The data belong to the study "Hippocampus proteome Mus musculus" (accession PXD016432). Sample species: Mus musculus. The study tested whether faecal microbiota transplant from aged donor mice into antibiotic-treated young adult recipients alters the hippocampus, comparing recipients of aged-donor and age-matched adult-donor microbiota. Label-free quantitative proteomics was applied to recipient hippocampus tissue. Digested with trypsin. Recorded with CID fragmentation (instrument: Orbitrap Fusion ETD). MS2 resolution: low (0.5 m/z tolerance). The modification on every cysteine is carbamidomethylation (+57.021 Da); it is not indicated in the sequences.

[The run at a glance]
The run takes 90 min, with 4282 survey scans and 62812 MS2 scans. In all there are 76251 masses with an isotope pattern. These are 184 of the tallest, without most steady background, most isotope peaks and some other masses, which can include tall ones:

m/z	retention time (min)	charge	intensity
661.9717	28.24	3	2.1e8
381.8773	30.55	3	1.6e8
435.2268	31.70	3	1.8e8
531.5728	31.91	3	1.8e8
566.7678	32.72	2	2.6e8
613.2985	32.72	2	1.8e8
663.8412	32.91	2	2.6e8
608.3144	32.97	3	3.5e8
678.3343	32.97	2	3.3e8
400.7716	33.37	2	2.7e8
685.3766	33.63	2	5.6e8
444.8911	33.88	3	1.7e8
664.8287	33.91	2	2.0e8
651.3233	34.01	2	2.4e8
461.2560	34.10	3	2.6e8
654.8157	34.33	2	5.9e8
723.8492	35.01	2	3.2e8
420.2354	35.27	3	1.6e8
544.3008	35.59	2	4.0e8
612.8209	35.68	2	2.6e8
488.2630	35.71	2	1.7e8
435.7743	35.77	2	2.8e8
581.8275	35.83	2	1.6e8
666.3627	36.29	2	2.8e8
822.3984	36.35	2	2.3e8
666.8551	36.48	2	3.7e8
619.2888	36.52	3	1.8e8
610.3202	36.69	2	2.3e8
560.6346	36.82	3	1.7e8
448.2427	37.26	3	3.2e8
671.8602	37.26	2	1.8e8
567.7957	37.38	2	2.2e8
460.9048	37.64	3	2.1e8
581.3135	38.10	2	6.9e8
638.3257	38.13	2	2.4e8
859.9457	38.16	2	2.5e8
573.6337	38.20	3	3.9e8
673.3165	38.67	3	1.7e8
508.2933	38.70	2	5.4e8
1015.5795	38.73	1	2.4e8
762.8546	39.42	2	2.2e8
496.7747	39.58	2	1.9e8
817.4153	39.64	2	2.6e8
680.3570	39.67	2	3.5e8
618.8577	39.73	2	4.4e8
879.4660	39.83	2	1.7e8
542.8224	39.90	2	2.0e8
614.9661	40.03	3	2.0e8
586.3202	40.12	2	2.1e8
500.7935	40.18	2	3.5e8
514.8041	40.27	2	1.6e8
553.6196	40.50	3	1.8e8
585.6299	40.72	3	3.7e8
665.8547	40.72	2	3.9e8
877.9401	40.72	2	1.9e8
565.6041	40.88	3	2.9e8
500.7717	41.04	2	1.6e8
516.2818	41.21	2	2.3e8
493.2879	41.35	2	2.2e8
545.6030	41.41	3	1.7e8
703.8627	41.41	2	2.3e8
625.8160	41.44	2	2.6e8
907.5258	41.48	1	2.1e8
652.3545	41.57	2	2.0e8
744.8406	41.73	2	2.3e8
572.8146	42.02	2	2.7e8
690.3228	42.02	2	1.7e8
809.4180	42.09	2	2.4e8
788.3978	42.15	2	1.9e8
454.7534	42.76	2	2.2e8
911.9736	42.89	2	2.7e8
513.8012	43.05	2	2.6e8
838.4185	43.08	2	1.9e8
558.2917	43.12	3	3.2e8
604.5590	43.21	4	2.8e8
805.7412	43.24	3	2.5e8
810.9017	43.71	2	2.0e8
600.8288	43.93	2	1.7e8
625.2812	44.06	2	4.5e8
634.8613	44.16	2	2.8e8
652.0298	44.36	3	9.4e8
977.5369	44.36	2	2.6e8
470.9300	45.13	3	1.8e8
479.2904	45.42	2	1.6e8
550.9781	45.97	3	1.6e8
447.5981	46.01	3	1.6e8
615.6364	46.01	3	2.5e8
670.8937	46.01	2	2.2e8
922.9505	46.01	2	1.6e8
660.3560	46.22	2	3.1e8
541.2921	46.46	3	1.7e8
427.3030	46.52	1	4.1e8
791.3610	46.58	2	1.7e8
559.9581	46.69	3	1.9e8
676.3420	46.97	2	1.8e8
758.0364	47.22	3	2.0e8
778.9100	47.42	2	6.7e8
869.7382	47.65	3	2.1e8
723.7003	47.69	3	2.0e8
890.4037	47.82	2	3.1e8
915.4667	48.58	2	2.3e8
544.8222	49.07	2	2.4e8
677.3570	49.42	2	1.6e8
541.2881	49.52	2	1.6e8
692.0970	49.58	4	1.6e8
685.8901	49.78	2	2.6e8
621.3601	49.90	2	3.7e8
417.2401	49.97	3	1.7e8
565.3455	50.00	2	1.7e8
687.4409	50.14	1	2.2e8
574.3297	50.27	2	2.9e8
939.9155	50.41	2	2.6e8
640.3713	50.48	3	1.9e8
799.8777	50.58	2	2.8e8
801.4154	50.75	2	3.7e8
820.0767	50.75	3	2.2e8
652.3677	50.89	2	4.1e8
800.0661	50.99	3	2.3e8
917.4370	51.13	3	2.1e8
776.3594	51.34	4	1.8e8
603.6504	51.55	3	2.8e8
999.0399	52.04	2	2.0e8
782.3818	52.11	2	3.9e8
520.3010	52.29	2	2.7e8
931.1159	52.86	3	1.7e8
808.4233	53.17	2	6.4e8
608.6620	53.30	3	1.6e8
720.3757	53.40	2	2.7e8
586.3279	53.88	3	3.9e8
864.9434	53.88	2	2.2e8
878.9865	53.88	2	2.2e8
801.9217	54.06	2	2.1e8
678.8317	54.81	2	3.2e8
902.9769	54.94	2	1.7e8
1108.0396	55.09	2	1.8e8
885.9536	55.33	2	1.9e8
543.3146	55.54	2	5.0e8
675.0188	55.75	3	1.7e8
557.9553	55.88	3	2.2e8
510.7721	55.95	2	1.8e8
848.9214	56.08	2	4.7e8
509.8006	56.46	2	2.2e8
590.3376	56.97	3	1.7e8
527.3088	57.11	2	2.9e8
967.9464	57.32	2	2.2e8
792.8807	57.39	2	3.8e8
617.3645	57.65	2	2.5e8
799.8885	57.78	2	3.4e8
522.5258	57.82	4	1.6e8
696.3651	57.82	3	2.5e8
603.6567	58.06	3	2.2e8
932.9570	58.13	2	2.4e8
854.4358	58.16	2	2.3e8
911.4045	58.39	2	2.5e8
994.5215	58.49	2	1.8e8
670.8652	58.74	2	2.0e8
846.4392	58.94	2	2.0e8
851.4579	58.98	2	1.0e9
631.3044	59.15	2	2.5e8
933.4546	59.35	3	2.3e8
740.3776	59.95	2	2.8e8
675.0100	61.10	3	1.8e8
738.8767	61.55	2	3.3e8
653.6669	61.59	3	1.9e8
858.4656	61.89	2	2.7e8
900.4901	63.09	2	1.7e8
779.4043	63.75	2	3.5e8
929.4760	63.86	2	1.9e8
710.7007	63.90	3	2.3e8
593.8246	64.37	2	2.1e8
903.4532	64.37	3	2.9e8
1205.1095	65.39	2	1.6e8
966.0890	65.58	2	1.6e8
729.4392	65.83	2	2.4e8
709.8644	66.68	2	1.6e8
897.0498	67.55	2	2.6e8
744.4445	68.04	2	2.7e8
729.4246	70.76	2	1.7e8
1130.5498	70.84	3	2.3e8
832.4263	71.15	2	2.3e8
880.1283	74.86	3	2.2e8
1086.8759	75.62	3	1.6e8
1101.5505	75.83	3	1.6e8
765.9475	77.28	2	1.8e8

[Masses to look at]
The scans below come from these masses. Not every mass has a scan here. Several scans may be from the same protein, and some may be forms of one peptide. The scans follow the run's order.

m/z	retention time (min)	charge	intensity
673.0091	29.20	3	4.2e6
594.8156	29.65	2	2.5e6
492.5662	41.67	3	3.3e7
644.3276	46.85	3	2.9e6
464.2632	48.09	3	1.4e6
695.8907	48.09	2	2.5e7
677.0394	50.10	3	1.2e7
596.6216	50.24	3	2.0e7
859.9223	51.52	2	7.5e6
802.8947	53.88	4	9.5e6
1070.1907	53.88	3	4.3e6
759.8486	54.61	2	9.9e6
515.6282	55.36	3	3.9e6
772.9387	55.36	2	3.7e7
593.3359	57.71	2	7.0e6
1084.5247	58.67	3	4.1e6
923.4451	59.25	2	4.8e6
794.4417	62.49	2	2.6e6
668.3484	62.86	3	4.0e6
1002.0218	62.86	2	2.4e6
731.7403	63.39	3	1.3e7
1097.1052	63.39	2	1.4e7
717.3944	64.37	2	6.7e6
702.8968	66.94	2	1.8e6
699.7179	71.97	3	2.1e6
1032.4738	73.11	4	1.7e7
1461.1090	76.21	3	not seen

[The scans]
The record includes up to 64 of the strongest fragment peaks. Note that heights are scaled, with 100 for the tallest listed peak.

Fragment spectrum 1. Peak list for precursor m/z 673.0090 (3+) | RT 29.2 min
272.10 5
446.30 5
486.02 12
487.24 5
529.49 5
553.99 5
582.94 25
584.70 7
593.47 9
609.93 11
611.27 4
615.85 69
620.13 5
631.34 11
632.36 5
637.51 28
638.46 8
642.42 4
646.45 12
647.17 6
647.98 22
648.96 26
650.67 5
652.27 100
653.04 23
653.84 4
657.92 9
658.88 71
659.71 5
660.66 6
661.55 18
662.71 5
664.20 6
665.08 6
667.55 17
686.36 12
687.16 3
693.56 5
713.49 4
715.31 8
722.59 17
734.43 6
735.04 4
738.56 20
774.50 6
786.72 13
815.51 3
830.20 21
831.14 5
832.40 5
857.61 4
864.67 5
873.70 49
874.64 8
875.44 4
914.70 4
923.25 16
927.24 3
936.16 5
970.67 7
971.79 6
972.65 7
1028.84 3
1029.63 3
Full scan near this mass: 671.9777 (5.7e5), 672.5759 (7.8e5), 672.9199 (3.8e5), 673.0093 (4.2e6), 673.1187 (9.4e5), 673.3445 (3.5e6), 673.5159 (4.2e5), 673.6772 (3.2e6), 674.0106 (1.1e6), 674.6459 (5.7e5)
What it could be:
  (carb)-EVSSKEEQSPVKAEVAEK | 85%
From: Microtubule-associated protein 1B (Map1b, P14873)
Assignments:
mz,ion
646.45,y6
774.50,y7
970.67,y9
486.02,y9^2
529.49,y10^2
593.47,y11^2
657.92,y12^2
722.59,y13^2
830.20,y15^2
582.94,y16^3
923.25,y17^2
615.85,y17^3
272.10,b2
832.40,b7
936.16,b17^2
648.96,y12-18^2
686.36,b12^2 or b6-17
786.72,y14^2 or b14^2
873.70,y16^2 or y8

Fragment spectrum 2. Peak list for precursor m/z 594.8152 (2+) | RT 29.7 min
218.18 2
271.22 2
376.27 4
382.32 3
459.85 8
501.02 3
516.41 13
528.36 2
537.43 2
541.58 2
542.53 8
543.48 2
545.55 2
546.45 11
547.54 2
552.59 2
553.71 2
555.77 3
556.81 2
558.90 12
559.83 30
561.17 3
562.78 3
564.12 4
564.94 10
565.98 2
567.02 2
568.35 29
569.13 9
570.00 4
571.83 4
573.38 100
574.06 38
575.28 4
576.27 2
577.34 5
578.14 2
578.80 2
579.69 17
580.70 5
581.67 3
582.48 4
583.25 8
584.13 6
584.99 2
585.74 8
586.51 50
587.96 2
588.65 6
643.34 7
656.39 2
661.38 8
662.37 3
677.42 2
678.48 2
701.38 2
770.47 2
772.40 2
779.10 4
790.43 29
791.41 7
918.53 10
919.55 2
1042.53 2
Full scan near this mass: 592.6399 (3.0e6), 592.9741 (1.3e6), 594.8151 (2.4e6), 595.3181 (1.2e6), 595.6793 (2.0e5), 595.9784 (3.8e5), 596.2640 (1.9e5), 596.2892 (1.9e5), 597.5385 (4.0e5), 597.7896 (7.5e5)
What it could be:
  (carb)-NLKEDGISAAK | 85%
From: Guanine nucleotide-binding protein G(o) subunit alpha (Gnao1, P18872)
Assignments:
mz,ion
218.18,y2
376.27,y4
546.45,y6
661.38,y7
790.43,y8
918.53,y9
459.85,y9^2
516.41,y10^2
1042.53,b10
772.40,y8-18
382.32,b3-17
585.74,precursor-18^2
547.54,y6 isotope
662.37,y7 isotope
791.41,y8 isotope
919.55,y9 isotope

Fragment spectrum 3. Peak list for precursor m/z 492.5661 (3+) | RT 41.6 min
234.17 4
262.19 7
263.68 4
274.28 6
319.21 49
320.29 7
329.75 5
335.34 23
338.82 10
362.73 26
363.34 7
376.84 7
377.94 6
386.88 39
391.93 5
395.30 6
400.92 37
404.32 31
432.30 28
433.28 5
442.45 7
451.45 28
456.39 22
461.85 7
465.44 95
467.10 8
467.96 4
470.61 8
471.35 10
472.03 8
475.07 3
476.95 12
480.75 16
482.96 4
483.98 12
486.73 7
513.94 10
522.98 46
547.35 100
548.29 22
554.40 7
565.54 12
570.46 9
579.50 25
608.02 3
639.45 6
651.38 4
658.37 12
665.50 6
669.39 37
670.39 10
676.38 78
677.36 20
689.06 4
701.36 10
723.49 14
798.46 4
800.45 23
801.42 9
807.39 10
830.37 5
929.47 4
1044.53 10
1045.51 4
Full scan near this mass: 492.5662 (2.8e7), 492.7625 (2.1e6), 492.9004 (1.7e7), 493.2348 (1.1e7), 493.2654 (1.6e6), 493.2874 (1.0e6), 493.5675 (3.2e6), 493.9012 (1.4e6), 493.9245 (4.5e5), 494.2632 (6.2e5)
What it could be:
  VVHAFDMEDLGDK | 99%
From: CDGSH iron-sulfur domain-containing protein 1 (Cisd1, Q91WS0)
Assignments:
mz,ion
262.19,y2
319.21,y3
432.30,y4
547.35,y5
274.28,y5^2
676.38,y6
338.82,y6^2
807.39,y7
404.32,y7^2
461.85,y8^2
639.45,y11^2
689.06,y12^2
554.40,b5
669.39,b6
335.34,b6^2
800.45,b7
400.92,b7^2
929.47,b8
465.44,b8^2
1044.53,b9
522.98,b9^2
579.50,b10^2
608.02,b11^2
665.50,b12^2
658.37,y6-18
329.75,y6-18^2
651.38,b6-18
456.39,b8-18^2
513.94,b9-18^2
570.46,b10-18^2
433.28,y4 isotope
548.29,y5 isotope
670.39,b6 isotope
677.36,y6 isotope
801.42,b7 isotope
1045.51,b9 isotope

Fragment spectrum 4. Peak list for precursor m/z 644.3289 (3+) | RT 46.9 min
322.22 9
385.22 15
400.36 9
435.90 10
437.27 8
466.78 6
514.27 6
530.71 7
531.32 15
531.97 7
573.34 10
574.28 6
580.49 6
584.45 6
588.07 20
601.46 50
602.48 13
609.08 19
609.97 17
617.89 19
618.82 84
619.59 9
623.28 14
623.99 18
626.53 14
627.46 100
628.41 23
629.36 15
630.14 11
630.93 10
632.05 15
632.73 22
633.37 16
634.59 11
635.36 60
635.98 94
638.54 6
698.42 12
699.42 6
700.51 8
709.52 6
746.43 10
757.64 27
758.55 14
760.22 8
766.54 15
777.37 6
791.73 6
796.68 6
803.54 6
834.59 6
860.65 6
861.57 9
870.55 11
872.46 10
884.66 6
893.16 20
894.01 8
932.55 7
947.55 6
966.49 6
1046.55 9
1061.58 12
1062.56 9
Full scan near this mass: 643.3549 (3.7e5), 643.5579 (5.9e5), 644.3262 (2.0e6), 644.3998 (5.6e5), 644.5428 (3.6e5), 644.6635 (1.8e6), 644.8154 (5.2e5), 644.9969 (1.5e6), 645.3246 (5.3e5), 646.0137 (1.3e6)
What it could be:
  KGFNEGLWEIENNPGVK | 99%
From: Hepatoma-derived growth factor-related protein 3 (Hdgfl3, Q9JMG7)
Assignments:
mz,ion
400.36,y4
514.27,y5
870.55,y8
435.90,y8^2
633.37,b6
746.43,b7
932.55,b8
466.78,b8^2
1061.58,b9
531.32,b9^2
588.07,b10^2
709.52,b12^2
766.54,b13^2
584.45,y10-18^2
700.51,b12-18^2
834.59,b15-18^2
757.64,y7 or b13-18^2
893.16,b16^2 or y16-18^2
638.54,precursor-18^3
1062.56,b9 isotope

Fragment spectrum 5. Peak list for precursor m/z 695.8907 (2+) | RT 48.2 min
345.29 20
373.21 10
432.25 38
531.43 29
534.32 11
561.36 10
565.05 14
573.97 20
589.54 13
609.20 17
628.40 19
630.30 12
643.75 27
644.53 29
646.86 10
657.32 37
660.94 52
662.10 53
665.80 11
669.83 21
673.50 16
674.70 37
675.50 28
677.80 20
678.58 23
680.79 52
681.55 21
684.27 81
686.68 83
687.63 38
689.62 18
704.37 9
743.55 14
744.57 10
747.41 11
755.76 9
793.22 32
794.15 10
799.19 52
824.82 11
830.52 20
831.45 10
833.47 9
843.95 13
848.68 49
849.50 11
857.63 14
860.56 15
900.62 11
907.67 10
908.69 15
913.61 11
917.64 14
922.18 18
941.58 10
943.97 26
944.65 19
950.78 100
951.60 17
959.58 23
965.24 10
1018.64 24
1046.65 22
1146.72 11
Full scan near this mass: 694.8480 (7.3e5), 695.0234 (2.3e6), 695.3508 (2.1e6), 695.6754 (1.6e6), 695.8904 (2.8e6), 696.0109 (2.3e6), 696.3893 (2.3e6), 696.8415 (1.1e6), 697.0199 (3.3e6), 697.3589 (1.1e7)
What it could be:
  MLQTSSVLVSGLR | 99%
From: Ubiquitin-like modifier-activating enzyme 1 (Uba1, Q02053)
Assignments:
mz,ion
432.25,y4
531.43,y5
644.53,y6
743.55,y7
830.52,y8
917.64,y9
1018.64,y10
1146.72,y11
573.97,y11^2
373.21,b3
561.36,b5
747.41,b7
860.56,b8
959.58,b9
1046.65,b10
630.30,b6-18
941.58,b9-18
345.29,y3 or a3
686.68,precursor-18^2
831.45,y8 isotope

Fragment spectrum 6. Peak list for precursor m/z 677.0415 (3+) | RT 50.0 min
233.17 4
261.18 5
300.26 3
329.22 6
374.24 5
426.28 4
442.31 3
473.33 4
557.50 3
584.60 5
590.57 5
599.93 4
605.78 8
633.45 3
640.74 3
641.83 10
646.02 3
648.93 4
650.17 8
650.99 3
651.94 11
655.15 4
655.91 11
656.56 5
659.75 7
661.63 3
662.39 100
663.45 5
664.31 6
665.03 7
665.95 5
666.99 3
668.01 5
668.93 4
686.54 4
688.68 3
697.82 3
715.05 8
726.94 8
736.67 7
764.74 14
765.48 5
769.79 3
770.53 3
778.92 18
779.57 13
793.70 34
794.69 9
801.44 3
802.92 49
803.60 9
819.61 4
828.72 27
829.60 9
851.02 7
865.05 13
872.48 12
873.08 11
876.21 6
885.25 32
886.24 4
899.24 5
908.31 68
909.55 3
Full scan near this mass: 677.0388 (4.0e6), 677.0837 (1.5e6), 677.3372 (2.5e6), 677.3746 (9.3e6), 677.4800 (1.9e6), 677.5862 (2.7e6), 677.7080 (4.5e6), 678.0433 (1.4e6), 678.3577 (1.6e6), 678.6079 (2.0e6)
What it could be:
  LFLVQTVQQASKEDIPGR | 99%
From: Latexin (Lxn, P70202)
Assignments:
mz,ion
329.22,y3
442.31,y4
715.05,y13^2
778.92,y14^2
828.72,y15^2
885.25,y16^2
261.18,b2
374.24,b3
473.33,b4
801.44,b7
851.02,b15^2
605.78,y11-18^2
233.17,a2

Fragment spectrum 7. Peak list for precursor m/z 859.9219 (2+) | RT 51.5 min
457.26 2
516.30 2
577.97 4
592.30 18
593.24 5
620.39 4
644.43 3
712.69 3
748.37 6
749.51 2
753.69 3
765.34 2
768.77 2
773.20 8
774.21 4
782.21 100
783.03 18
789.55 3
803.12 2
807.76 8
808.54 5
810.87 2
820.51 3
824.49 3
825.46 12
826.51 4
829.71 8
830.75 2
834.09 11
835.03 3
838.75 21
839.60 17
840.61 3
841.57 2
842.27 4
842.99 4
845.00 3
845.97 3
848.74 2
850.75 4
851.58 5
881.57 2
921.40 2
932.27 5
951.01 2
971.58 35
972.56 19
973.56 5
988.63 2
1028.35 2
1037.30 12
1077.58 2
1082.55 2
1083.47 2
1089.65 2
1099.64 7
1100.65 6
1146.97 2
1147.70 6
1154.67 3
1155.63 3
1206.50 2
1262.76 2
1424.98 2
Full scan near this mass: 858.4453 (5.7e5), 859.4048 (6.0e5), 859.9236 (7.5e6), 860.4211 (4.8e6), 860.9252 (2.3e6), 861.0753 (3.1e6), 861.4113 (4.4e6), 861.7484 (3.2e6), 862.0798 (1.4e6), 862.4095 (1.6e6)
What it could be:
  (carb)-IGAGDYQPTEQDILR | 85%
From: Guanine nucleotide-binding protein G(o) subunit alpha (Gnao1, P18872)
Assignments:
mz,ion
516.30,y4
644.43,y5
971.58,y8
1099.64,y9
782.21,y14^2
457.26,b5
620.39,b6
748.37,b7
1082.55,y9-17
592.30,a6
749.51,b7 isotope
972.56,y8 isotope
1100.65,y9 isotope

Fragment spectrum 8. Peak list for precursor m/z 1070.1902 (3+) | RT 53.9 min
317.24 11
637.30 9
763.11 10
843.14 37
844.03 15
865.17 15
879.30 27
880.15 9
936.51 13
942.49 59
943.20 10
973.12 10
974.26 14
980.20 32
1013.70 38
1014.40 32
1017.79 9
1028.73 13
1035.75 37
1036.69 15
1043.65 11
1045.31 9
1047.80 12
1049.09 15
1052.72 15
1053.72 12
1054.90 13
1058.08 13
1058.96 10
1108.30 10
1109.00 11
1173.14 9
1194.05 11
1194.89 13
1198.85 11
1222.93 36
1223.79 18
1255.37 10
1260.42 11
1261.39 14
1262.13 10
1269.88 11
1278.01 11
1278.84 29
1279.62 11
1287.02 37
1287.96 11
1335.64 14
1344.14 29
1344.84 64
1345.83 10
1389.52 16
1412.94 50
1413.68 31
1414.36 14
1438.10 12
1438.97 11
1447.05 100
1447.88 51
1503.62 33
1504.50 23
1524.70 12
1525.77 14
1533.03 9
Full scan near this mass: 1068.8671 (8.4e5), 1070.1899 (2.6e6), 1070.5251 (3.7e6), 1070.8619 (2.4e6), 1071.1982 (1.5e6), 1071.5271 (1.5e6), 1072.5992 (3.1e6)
What it could be:
  AVTLHDQGTTQWADLSSQFYLREEDIGK | 90%
From: Ubiquitin-like modifier-activating enzyme 1 (Uba1, Q02053)
Assignments:
mz,ion
317.24,y3
1269.88,y10
843.14,y14^2
1194.05,y20^2
1222.93,y21^2
1287.02,y22^2
1344.14,y23^2
1412.94,y24^2
980.20,y25^3
1013.70,y26^3
637.30,b6
1524.70,b14
1260.42,b22^2
1389.52,b24^2
1447.05,b25^2
1503.62,b26^2
1173.14,b21-18^2
942.49,y24^3 or y8-17

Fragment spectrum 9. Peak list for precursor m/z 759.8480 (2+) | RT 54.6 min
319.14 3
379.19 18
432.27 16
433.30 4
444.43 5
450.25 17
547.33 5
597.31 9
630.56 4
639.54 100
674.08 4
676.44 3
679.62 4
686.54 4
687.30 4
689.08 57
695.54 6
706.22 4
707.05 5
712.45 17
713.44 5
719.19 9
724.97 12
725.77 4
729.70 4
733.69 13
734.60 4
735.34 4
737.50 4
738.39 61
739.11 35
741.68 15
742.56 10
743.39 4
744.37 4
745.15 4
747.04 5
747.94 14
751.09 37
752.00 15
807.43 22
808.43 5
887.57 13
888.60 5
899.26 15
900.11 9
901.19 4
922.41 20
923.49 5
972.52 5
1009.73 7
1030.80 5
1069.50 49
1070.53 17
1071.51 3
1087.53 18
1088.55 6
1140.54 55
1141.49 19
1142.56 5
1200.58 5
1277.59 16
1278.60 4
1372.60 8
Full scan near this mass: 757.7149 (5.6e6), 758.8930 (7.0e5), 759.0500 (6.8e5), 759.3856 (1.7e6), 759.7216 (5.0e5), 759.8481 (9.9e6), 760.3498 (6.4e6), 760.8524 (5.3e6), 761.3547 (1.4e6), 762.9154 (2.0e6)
Relative to scan 3, the neutral mass is about 43.00 Da heavier. Shared peaks include scan 3's y3, y5, y6, y7, y11^2 and y12^2. Moved by the same mass: scan 3's b5 to 597.31, b6 to 712.45, b8 to 972.52, b9 to 1087.53.
What it could be:
  (carb)-VVHAFDMEDLGDK | 85%
From: CDGSH iron-sulfur domain-containing protein 1 (Cisd1, Q91WS0)
Assignments:
mz,ion
319.14,y3
547.33,y5
676.44,y6
807.43,y7
922.41,y8
1069.50,y9
1140.54,y10
1277.59,y11
639.54,y11^2
689.08,y12^2
379.19,b3
450.25,b4
597.31,b5
712.45,b6
972.52,b8
1087.53,b9
1200.58,b10
1372.60,b12
432.27,y4 or b4-18
751.09,precursor-18^2
713.44,b6 isotope
808.43,y7 isotope
923.49,y8 isotope
1070.53,y9 isotope
1088.55,b9 isotope
1141.49,y10 isotope
1278.60,y11 isotope

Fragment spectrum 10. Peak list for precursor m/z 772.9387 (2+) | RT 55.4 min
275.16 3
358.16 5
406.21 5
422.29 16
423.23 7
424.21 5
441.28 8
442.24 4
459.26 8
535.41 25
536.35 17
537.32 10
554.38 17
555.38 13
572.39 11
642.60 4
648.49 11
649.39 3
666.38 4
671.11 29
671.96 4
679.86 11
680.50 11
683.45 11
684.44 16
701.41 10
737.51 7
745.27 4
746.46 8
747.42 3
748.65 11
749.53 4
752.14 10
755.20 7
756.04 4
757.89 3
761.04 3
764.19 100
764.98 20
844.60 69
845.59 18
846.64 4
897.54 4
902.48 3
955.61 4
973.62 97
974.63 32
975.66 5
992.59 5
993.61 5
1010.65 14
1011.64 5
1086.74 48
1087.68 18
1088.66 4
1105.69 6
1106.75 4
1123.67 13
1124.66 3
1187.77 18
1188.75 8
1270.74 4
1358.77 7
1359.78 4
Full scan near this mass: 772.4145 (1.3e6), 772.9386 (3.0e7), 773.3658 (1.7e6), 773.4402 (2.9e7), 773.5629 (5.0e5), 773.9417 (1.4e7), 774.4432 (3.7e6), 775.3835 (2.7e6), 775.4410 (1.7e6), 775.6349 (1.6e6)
What it could be:
  SVGNTIEPVILFQK | 99%
From: Microtubule-associated protein 1B (Map1b, P14873)
Assignments:
mz,ion
275.16,y2
422.29,y3
535.41,y4
648.49,y5
844.60,y7
973.62,y8
1086.74,y9
1187.77,y10
1358.77,y12
679.86,y12^2
358.16,b4
459.26,b5
572.39,b6
701.41,b7
897.54,b9
1010.65,b10
1123.67,b11
1270.74,b12
955.61,y8-18
671.11,y12-18^2
441.28,b5-18
554.38,b6-18
683.45,b7-18
684.44,b7-17
992.59,b10-18
1105.69,b11-18
764.19,precursor-18^2
649.39,y5 isotope
845.59,y7 isotope
974.63,y8 isotope
1011.64,b10 isotope
1087.68,y9 isotope
1124.66,b11 isotope
1188.75,y10 isotope
1359.78,y12 isotope

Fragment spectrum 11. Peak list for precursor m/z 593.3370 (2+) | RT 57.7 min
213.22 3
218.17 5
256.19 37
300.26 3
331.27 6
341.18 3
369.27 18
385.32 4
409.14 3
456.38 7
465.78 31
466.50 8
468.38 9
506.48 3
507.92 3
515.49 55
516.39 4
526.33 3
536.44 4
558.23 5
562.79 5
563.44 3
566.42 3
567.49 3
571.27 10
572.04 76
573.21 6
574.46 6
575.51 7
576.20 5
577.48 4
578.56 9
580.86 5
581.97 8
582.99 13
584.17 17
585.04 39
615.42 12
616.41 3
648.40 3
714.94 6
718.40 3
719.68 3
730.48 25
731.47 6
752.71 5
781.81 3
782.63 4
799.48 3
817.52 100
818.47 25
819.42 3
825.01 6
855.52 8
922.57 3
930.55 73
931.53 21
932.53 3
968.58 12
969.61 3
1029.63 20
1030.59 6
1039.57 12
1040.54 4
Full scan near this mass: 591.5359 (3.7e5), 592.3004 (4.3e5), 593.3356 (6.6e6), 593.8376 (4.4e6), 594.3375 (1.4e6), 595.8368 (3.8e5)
What it could be:
  (carb)-IVISDFHLAK | 75%
From: CaM kinase-like vesicle-associated protein (Camkv, Q3UHL1), if the peptide is right
Assignments:
mz,ion
218.17,y2
331.27,y3
468.38,y4
615.42,y5
730.48,y6
817.52,y7
930.55,y8
465.78,y8^2
1029.63,y9
515.49,y9^2
256.19,b2
369.27,b3
456.38,b4
571.27,b5
718.40,b6
855.52,b7
968.58,b8
1039.57,b9
799.48,y7-18
584.17,precursor-18^2
616.41,y5 isotope
731.47,y6 isotope
818.47,y7 isotope
931.53,y8 isotope
969.61,b8 isotope
1030.59,y9 isotope
1040.54,b9 isotope

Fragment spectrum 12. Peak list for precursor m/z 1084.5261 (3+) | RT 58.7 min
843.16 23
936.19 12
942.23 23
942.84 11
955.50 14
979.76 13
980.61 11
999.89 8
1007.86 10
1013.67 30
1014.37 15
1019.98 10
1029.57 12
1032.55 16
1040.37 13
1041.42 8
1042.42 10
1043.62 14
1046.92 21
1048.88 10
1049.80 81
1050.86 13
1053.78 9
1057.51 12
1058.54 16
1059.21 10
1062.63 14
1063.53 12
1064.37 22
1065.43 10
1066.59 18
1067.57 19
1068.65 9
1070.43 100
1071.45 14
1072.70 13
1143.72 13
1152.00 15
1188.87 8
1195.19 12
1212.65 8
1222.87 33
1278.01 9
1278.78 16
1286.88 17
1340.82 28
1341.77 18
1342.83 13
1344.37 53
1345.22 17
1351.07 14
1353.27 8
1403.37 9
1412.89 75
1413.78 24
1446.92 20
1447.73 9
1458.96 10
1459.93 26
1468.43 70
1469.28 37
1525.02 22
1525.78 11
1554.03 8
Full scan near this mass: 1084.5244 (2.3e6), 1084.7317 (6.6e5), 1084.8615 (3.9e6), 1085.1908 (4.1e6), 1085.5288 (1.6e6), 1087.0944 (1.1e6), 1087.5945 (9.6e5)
What it could be:
  (carb)-AVTLHDQGTTQWADLSSQFYLREEDIGK | 30%
From: Ubiquitin-like modifier-activating enzyme 1 (Uba1, Q02053), if the peptide is right
Assignments:
mz,ion
843.16,y14^2
936.19,y16^2
1143.72,y19^2
1222.87,y21^2
1286.88,y22^2
1344.37,y23^2
1412.89,y24^2
1013.67,y26^3
1067.57,b10
1468.43,b25^2
1525.02,b26^2
1068.65,b10 isotope

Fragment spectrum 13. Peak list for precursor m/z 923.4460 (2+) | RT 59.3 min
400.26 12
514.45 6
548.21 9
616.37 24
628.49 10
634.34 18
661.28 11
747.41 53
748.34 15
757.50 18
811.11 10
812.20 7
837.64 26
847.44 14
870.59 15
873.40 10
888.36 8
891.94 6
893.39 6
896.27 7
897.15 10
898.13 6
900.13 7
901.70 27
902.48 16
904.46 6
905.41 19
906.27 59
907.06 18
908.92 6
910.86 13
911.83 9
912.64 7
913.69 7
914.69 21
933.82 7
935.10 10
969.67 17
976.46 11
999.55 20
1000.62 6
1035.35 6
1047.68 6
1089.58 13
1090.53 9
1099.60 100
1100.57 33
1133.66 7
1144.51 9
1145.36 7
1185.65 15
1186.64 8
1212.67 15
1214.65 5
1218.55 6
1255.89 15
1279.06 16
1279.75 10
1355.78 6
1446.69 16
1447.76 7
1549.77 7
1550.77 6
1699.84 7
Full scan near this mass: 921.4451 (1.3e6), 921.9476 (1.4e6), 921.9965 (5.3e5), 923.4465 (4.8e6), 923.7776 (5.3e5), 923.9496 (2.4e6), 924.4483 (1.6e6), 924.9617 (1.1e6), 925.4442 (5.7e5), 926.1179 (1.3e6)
Against scan 4, the neutral mass is about 85.09 Da lighter. The peaks in common include that scan's y4, y5 and y8. Moved by the same mass: scan 4's b6 to 548.21 (b5 here), b7 to 661.28 (b6 here), b8 to 847.44 (b7 here), b9 to 976.46 (b8 here).
What it could be:
  (carb)-GFNEGLWEIENNPGVK | 90%
From: Hepatoma-derived growth factor-related protein 3 (Hdgfl3, Q9JMG7)
Assignments:
mz,ion
400.26,y4
514.45,y5
628.49,y6
757.50,y7
870.59,y8
999.55,y9
1185.65,y10
1355.78,y12
873.40,y15^2
548.21,b5
661.28,b6
847.44,b7
976.46,b8
1089.58,b9
1218.55,b10
1446.69,b12
1699.84,b15
914.69,precursor-18^2
1000.62,y9 isotope
1090.53,b9 isotope
1186.64,y10 isotope
1447.76,b12 isotope

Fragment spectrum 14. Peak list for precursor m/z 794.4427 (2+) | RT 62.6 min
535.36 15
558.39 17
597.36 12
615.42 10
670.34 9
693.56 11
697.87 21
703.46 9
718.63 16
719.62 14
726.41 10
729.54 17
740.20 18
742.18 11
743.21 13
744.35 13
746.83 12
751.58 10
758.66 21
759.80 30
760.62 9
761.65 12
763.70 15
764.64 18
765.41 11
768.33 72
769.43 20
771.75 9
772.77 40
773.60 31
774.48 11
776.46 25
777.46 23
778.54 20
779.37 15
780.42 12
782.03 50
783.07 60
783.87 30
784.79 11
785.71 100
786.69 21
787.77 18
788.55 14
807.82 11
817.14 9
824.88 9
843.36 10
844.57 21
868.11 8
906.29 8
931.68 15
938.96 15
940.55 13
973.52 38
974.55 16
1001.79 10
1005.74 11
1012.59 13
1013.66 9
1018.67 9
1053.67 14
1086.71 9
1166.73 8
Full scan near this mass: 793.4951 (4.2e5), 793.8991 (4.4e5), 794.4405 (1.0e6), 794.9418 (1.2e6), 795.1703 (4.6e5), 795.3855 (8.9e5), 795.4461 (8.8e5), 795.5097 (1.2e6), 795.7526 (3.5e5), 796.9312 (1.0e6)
Against scan 10, the neutral mass is about 43.01 Da heavier. The peaks in common include that scan's y4, y7, y8 and y9. Moved by the same mass: that scan's b6 to 615.42, b9 to 940.55, b10 to 1053.67, b11 to 1166.73.
What it could be:
  (carb)-SVGNTIEPVILFQK | 85%
From: Microtubule-associated protein 1B (Map1b, P14873)
Assignments:
mz,ion
535.36,y4
844.57,y7
973.52,y8
1086.71,y9
615.42,b6
940.55,b9
1053.67,b10
1166.73,b11
597.36,b6-18
726.41,b7-18
729.54,y6-18 or y13^2
785.71,precursor-18^2
974.55,y8 isotope

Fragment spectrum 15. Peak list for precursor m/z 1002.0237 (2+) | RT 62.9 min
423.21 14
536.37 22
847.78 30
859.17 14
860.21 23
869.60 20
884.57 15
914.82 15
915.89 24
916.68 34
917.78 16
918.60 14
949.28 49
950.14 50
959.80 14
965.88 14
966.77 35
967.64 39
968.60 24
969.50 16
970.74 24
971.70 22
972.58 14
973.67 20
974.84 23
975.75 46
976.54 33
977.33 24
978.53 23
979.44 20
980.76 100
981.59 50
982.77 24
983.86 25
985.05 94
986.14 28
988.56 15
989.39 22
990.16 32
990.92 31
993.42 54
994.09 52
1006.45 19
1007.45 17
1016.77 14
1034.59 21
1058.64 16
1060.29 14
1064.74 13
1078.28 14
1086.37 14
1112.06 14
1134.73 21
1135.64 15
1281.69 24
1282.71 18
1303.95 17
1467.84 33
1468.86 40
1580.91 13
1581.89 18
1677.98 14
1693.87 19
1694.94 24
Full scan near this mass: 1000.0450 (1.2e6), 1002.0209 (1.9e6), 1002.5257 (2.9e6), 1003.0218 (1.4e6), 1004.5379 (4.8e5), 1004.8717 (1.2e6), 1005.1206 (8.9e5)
What it could be:
  (carb)-EIHLWFKPEELIDYK | 85%
From: Nucleoside diphosphate kinase (Nme1nme2, E9PZF0)
Assignments:
mz,ion
1006.45,y8
1134.73,y9
1281.69,y10
1467.84,y11
1580.91,y12
423.21,b3
536.37,b4
869.60,b6
1693.87,b13
988.56,y8-18
989.39,y8-17
993.42,precursor-18^2
1135.64,y9 isotope
1282.71,y10 isotope
1694.94,b13 isotope

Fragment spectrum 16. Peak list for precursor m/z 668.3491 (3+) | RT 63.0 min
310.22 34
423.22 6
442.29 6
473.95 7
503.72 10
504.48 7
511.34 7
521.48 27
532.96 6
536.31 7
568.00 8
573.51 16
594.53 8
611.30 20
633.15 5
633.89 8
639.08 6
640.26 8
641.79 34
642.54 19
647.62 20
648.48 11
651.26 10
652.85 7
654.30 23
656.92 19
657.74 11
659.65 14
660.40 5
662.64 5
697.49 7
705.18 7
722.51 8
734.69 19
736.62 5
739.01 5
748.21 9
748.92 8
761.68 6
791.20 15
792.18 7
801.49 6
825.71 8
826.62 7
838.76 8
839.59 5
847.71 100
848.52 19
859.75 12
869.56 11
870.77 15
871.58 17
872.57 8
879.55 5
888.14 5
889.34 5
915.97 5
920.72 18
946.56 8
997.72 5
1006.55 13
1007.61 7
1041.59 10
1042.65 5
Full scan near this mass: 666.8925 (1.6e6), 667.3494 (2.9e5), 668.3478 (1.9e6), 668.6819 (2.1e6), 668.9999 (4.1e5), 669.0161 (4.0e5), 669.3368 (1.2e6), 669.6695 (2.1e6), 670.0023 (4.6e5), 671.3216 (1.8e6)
The same neutral mass as scan 15, at another charge and at about the same time. Recurring here: that scan's b3, b4, b6 and y8.
What it could be:
  (carb)-EIHLWFKPEELIDYK | 85%
From: Nucleoside diphosphate kinase (Nme1nme2, E9PZF0)
Assignments:
mz,ion
310.22,y2
651.26,y5
1006.55,y8
503.72,y8^2
641.79,y10^2
734.69,y11^2
791.20,y12^2
859.75,y13^2
573.51,y13^3
915.97,y14^2
611.30,y14^3
423.22,b3
536.31,b4
722.51,b5
869.56,b6
997.72,b7
847.71,b13^2
1007.61,y8 isotope

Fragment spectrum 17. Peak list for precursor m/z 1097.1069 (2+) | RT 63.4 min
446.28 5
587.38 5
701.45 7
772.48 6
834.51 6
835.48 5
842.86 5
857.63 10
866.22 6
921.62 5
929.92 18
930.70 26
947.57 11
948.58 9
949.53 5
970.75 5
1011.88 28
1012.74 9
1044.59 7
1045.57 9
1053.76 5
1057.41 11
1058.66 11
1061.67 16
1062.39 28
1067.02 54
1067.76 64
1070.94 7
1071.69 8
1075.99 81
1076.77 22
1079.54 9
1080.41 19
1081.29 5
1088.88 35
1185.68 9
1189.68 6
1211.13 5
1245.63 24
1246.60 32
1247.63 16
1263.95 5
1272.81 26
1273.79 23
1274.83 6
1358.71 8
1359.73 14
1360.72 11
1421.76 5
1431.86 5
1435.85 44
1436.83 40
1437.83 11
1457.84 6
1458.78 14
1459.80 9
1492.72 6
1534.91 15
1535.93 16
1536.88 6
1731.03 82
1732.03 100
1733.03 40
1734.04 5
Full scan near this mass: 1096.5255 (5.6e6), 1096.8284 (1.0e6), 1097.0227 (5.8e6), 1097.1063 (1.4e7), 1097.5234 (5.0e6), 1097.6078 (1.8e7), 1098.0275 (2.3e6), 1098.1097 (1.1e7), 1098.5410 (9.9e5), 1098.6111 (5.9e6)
What it could be:
  (carb)-QYKPVVYSNTIQSLAAIVR | 90%
From: Guanine nucleotide-binding protein G(o) subunit alpha (Gnao1, P18872)
Assignments:
mz,ion
857.63,y8
970.75,y9
1071.69,y10
1185.68,y11
1272.81,y12
1435.85,y13
1534.91,y14
1731.03,y16
866.22,y16^2
1011.88,y18^2
921.62,b7
1053.76,y10-18
446.28,b3-17
1273.79,y12 isotope
1436.83,y13 isotope
1535.93,y14 isotope
1732.03,y16 isotope

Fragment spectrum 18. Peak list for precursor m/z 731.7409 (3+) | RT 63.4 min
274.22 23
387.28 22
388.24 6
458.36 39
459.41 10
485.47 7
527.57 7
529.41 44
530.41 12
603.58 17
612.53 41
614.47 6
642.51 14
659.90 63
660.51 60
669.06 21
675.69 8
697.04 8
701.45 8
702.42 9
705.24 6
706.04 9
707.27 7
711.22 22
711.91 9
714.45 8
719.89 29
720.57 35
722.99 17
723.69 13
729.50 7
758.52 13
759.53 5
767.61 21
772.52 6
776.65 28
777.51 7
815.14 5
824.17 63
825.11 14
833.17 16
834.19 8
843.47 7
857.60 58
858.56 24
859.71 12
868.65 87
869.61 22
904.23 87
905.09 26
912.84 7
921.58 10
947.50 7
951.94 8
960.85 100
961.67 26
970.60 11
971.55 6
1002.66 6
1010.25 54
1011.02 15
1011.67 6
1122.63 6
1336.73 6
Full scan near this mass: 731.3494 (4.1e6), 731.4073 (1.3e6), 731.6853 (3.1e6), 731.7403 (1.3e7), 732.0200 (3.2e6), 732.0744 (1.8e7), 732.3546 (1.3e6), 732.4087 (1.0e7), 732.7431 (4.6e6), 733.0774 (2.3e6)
The same neutral mass as scan 17, in a different charge state and at about the same time. The peaks in common include that scan's y8, y9 and y18^2.
What it could be:
  (carb)-QYKPVVYSNTIQSLAAIVR | 75%
From: Guanine nucleotide-binding protein G(o) subunit alpha (Gnao1, P18872), if the peptide is right
Assignments:
mz,ion
274.22,y2
387.28,y3
458.36,y4
529.41,y5
642.51,y6
729.50,y7
857.60,y8
970.60,y9
1011.67,y18^2
758.52,b6
1122.63,b9
612.53,b10^2
1336.73,b11
669.06,b11^2
776.65,b13^2
833.17,b14^2
868.65,b15^2
904.23,b16^2
960.85,b17^2
1010.25,b18^2
1002.66,y18-18^2
603.58,b10-18^2
659.90,b11-18^2
767.61,b13-18^2
824.17,b14-18^2
388.24,y3 isotope
459.41,y4 isotope
530.41,y5 isotope
759.53,b6 isotope
858.56,y8 isotope
971.55,y9 isotope

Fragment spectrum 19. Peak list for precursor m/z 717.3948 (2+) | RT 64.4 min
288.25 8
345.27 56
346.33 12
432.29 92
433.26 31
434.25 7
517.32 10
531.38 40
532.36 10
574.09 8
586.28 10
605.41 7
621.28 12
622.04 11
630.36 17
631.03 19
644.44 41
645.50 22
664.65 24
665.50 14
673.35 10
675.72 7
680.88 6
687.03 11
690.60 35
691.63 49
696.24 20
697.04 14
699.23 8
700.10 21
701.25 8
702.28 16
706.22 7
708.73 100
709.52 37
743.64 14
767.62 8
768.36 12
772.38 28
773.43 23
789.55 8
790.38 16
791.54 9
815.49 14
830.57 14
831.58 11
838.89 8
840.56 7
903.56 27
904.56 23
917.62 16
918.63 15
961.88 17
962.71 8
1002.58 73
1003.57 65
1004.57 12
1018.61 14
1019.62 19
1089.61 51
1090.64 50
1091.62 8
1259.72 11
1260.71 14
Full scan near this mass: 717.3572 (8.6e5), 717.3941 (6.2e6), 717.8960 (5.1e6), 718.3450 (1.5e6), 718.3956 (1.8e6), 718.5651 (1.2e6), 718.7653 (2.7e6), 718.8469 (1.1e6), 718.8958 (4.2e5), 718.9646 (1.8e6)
Against scan 5, this peptide measures about 43.01 Da heavier. The peaks in common include that scan's y4, y5, y6, y7, y8, y9, y10 and y11^2. Moved by the same mass: that scan's b7 to 790.38, b8 to 903.56, b9 to 1002.58, b10 to 1089.61.
What it could be:
  (carb)-MLQTSSVLVSGLR | 90%
From: Ubiquitin-like modifier-activating enzyme 1 (Uba1, Q02053)
Assignments:
mz,ion
345.27,y3
432.29,y4
531.38,y5
644.44,y6
743.64,y7
830.57,y8
917.62,y9
1018.61,y10
574.09,y11^2
517.32,b4
790.38,b7
903.56,b8
1002.58,b9
1089.61,b10
586.28,b5-18
673.35,b6-18
772.38,b7-18
1259.72,b12 or y12
708.73,precursor-18^2
433.26,y4 isotope
532.36,y5 isotope
645.50,y6 isotope
791.54,b7 isotope

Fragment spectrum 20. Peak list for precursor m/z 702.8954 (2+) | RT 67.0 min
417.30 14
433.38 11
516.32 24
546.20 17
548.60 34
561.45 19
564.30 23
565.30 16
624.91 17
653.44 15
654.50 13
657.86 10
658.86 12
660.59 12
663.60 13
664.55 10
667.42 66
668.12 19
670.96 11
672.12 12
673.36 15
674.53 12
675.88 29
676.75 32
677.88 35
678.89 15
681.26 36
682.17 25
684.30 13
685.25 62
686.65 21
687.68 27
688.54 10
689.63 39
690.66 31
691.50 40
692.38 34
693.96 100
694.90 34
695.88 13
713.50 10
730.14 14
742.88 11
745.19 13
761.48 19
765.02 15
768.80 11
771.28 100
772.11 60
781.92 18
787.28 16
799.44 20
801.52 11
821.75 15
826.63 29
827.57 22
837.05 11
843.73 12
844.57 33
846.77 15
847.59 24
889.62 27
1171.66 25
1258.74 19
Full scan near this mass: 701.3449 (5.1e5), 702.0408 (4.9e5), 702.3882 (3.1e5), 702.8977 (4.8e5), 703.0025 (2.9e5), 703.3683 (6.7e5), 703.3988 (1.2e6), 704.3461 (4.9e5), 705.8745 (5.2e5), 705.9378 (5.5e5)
What it could be:
  (carb)-LFLVQTVQQASK | 90%
From: Latexin (Lxn, P70202)
Assignments:
mz,ion
433.38,y4
561.45,y5
660.59,y6
761.48,y7
889.62,y8
624.91,y11^2
417.30,b3
516.32,b4
844.57,b7
1171.66,b10
1258.74,b11
693.96,precursor-18^2

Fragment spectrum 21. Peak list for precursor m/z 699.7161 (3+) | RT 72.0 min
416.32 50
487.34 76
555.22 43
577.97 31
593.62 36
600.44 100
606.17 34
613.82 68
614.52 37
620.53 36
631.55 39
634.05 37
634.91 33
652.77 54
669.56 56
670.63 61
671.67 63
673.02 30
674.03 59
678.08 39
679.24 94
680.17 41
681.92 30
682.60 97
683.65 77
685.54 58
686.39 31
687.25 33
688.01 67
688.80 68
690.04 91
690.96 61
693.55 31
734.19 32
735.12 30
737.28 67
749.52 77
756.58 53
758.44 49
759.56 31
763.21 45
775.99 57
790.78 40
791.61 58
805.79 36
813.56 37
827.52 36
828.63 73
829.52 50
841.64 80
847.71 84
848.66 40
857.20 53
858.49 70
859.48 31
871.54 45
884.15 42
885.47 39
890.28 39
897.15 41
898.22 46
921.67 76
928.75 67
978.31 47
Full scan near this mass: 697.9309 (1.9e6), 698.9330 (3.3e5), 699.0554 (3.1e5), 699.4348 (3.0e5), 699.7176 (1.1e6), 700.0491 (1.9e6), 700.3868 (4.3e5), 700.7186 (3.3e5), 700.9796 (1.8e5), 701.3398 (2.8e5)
What it could be:
  (carb)-VIESTQGLGNDLAGVLALQR | 80%
From: Spectrin beta chain (Sptbn2, Q68FG2), if the peptide is right
Assignments:
mz,ion
416.32,y3
487.34,y4
600.44,y5
756.58,y7
827.52,y8
613.82,y12^2
670.63,y13^2
763.21,y15^2
813.56,y16^2
857.20,y17^2
921.67,y18^2
978.31,y19^2
758.44,b7
871.54,b8
671.67,b13^2
749.52,b15^2
841.64,b17^2
898.22,b18^2
759.56,b7 isotope

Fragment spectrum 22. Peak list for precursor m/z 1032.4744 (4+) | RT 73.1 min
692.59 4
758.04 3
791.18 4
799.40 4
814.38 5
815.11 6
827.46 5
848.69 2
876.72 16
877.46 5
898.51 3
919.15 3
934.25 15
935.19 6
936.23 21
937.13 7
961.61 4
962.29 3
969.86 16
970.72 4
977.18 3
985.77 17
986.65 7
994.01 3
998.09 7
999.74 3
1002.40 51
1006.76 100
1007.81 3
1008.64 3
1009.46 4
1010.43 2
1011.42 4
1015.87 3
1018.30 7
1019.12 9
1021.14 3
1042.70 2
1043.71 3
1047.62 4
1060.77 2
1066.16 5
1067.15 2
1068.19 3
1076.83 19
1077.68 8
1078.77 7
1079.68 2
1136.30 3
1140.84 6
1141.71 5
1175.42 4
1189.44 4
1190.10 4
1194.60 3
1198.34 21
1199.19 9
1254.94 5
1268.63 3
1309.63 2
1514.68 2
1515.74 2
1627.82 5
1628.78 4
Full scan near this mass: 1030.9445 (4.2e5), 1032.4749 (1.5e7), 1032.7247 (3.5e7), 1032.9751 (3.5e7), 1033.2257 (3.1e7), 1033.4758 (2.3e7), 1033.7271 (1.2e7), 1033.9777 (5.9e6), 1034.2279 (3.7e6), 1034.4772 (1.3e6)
What it could be: unidentified

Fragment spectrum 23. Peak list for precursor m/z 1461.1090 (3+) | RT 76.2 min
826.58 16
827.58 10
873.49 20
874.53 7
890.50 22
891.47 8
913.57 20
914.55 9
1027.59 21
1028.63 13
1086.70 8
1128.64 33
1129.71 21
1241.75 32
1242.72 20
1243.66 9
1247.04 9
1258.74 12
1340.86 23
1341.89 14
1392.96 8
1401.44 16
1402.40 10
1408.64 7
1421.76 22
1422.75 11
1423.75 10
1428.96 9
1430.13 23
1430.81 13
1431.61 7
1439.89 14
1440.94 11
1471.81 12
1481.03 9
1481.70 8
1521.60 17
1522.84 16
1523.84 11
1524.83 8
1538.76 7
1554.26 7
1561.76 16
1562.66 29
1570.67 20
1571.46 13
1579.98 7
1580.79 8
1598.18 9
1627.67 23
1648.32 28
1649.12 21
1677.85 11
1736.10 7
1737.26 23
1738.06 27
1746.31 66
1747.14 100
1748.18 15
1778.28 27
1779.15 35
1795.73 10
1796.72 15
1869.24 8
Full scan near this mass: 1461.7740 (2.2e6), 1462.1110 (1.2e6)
What it could be:
  LAELNSYVPVTAYTGPLVEDFLSSFQ(deam)VVVLTNSPLEAQLR | 70%
From: Ubiquitin-like modifier-activating enzyme 1 (Uba1, Q02053), if the peptide is right
Assignments:
mz,ion
826.58,y7
913.57,y8
1027.59,y9
1128.64,y10
1241.75,y11
1340.86,y12
1439.89,y13
1247.04,y22^2
1481.03,y27^2
1562.66,y28^2
1598.18,y29^2
1648.32,y30^2
1746.31,y32^2
890.50,b8
1086.70,b10
1258.74,b12
1421.76,b13
1579.98,b15
1521.60,b28^2
1627.67,b30^2
1677.85,b31^2
1392.96,y25-18^2
873.49,b8-17
1471.81,b27^2 or y27-18^2
827.58,y7 isotope
874.53,b8-17 isotope
891.47,b8 isotope
914.55,y8 isotope
1028.63,y9 isotope
1129.71,y10 isotope
1242.72,y11 isotope
1341.89,y12 isotope
1422.75,b13 isotope
1440.94,y13 isotope
1580.79,b15 isotope

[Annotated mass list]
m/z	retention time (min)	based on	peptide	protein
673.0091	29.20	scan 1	(carb)-EVSSKEEQSPVKAEVAEK	Map1b
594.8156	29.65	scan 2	(carb)-NLKEDGISAAK	Gnao1
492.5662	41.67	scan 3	VVHAFDMEDLGDK	Cisd1
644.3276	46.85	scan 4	KGFNEGLWEIENNPGVK	Hdgfl3
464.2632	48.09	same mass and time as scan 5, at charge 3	MLQTSSVLVSGLR	Uba1
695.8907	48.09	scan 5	MLQTSSVLVSGLR	Uba1
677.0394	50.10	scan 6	LFLVQTVQQASKEDIPGR	Lxn
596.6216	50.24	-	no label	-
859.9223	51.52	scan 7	(carb)-IGAGDYQPTEQDILR	Gnao1
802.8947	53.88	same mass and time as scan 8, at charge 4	AVTLHDQGTTQWADLSSQFYLREEDIGK	Uba1
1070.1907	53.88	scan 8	AVTLHDQGTTQWADLSSQFYLREEDIGK	Uba1
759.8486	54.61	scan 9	(carb)-VVHAFDMEDLGDK	Cisd1
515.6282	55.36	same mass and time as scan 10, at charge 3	SVGNTIEPVILFQK	Map1b
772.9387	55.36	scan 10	SVGNTIEPVILFQK	Map1b
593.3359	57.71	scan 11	(carb)-IVISDFHLAK (uncertain)	Camkv, if the peptide is right
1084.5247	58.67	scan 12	(carb)-AVTLHDQGTTQWADLSSQFYLREEDIGK (only a guess)	Uba1, if the peptide is right
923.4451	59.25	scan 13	(carb)-GFNEGLWEIENNPGVK	Hdgfl3
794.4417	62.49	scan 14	(carb)-SVGNTIEPVILFQK	Map1b
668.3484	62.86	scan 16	(carb)-EIHLWFKPEELIDYK	Nme1nme2
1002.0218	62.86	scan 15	(carb)-EIHLWFKPEELIDYK	Nme1nme2
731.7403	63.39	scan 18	(carb)-QYKPVVYSNTIQSLAAIVR (uncertain)	Gnao1, if the peptide is right
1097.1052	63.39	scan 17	(carb)-QYKPVVYSNTIQSLAAIVR	Gnao1
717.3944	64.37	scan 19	(carb)-MLQTSSVLVSGLR	Uba1
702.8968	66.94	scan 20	(carb)-LFLVQTVQQASK	Lxn
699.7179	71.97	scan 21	(carb)-VIESTQGLGNDLAGVLALQR (uncertain)	Sptbn2, if the peptide is right
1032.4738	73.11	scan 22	no label	-
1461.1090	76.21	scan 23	LAELNSYVPVTAYTGPLVEDFLSSFQ(deam)VVVLTNSPLEAQLR (uncertain)	Uba1, if the peptide is right

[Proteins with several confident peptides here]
- Scans 1, 10 and 14: 2 peptides of Microtubule-associated protein 1B (Map1b, P14873). These scans cover residues 401-414 and 606-623 of its 2464 residues.
- Scans 2, 7 and 17: 3 peptides of Guanine nucleotide-binding protein G(o) subunit alpha (Gnao1, P18872). These scans cover residues 22-32, 68-86 and 163-177 of its 354 residues. Scan 18 may belong here too.
- Scans 4 and 13: 2 peptides of Hepatoma-derived growth factor-related protein 3 (Hdgfl3, Q9JMG7). These scans cover residues 79-95 of its 202 residues.
- Scans 5, 8 and 19: 2 peptides of Ubiquitin-like modifier-activating enzyme 1 (Uba1, Q02053). These scans cover residues 69-81 and 98-125 of its 1058 residues. Scans 12 and 23 may belong here too.
- Scans 6 and 20: 2 peptides of Latexin (Lxn, P70202). These scans cover residues 31-48 of its 222 residues.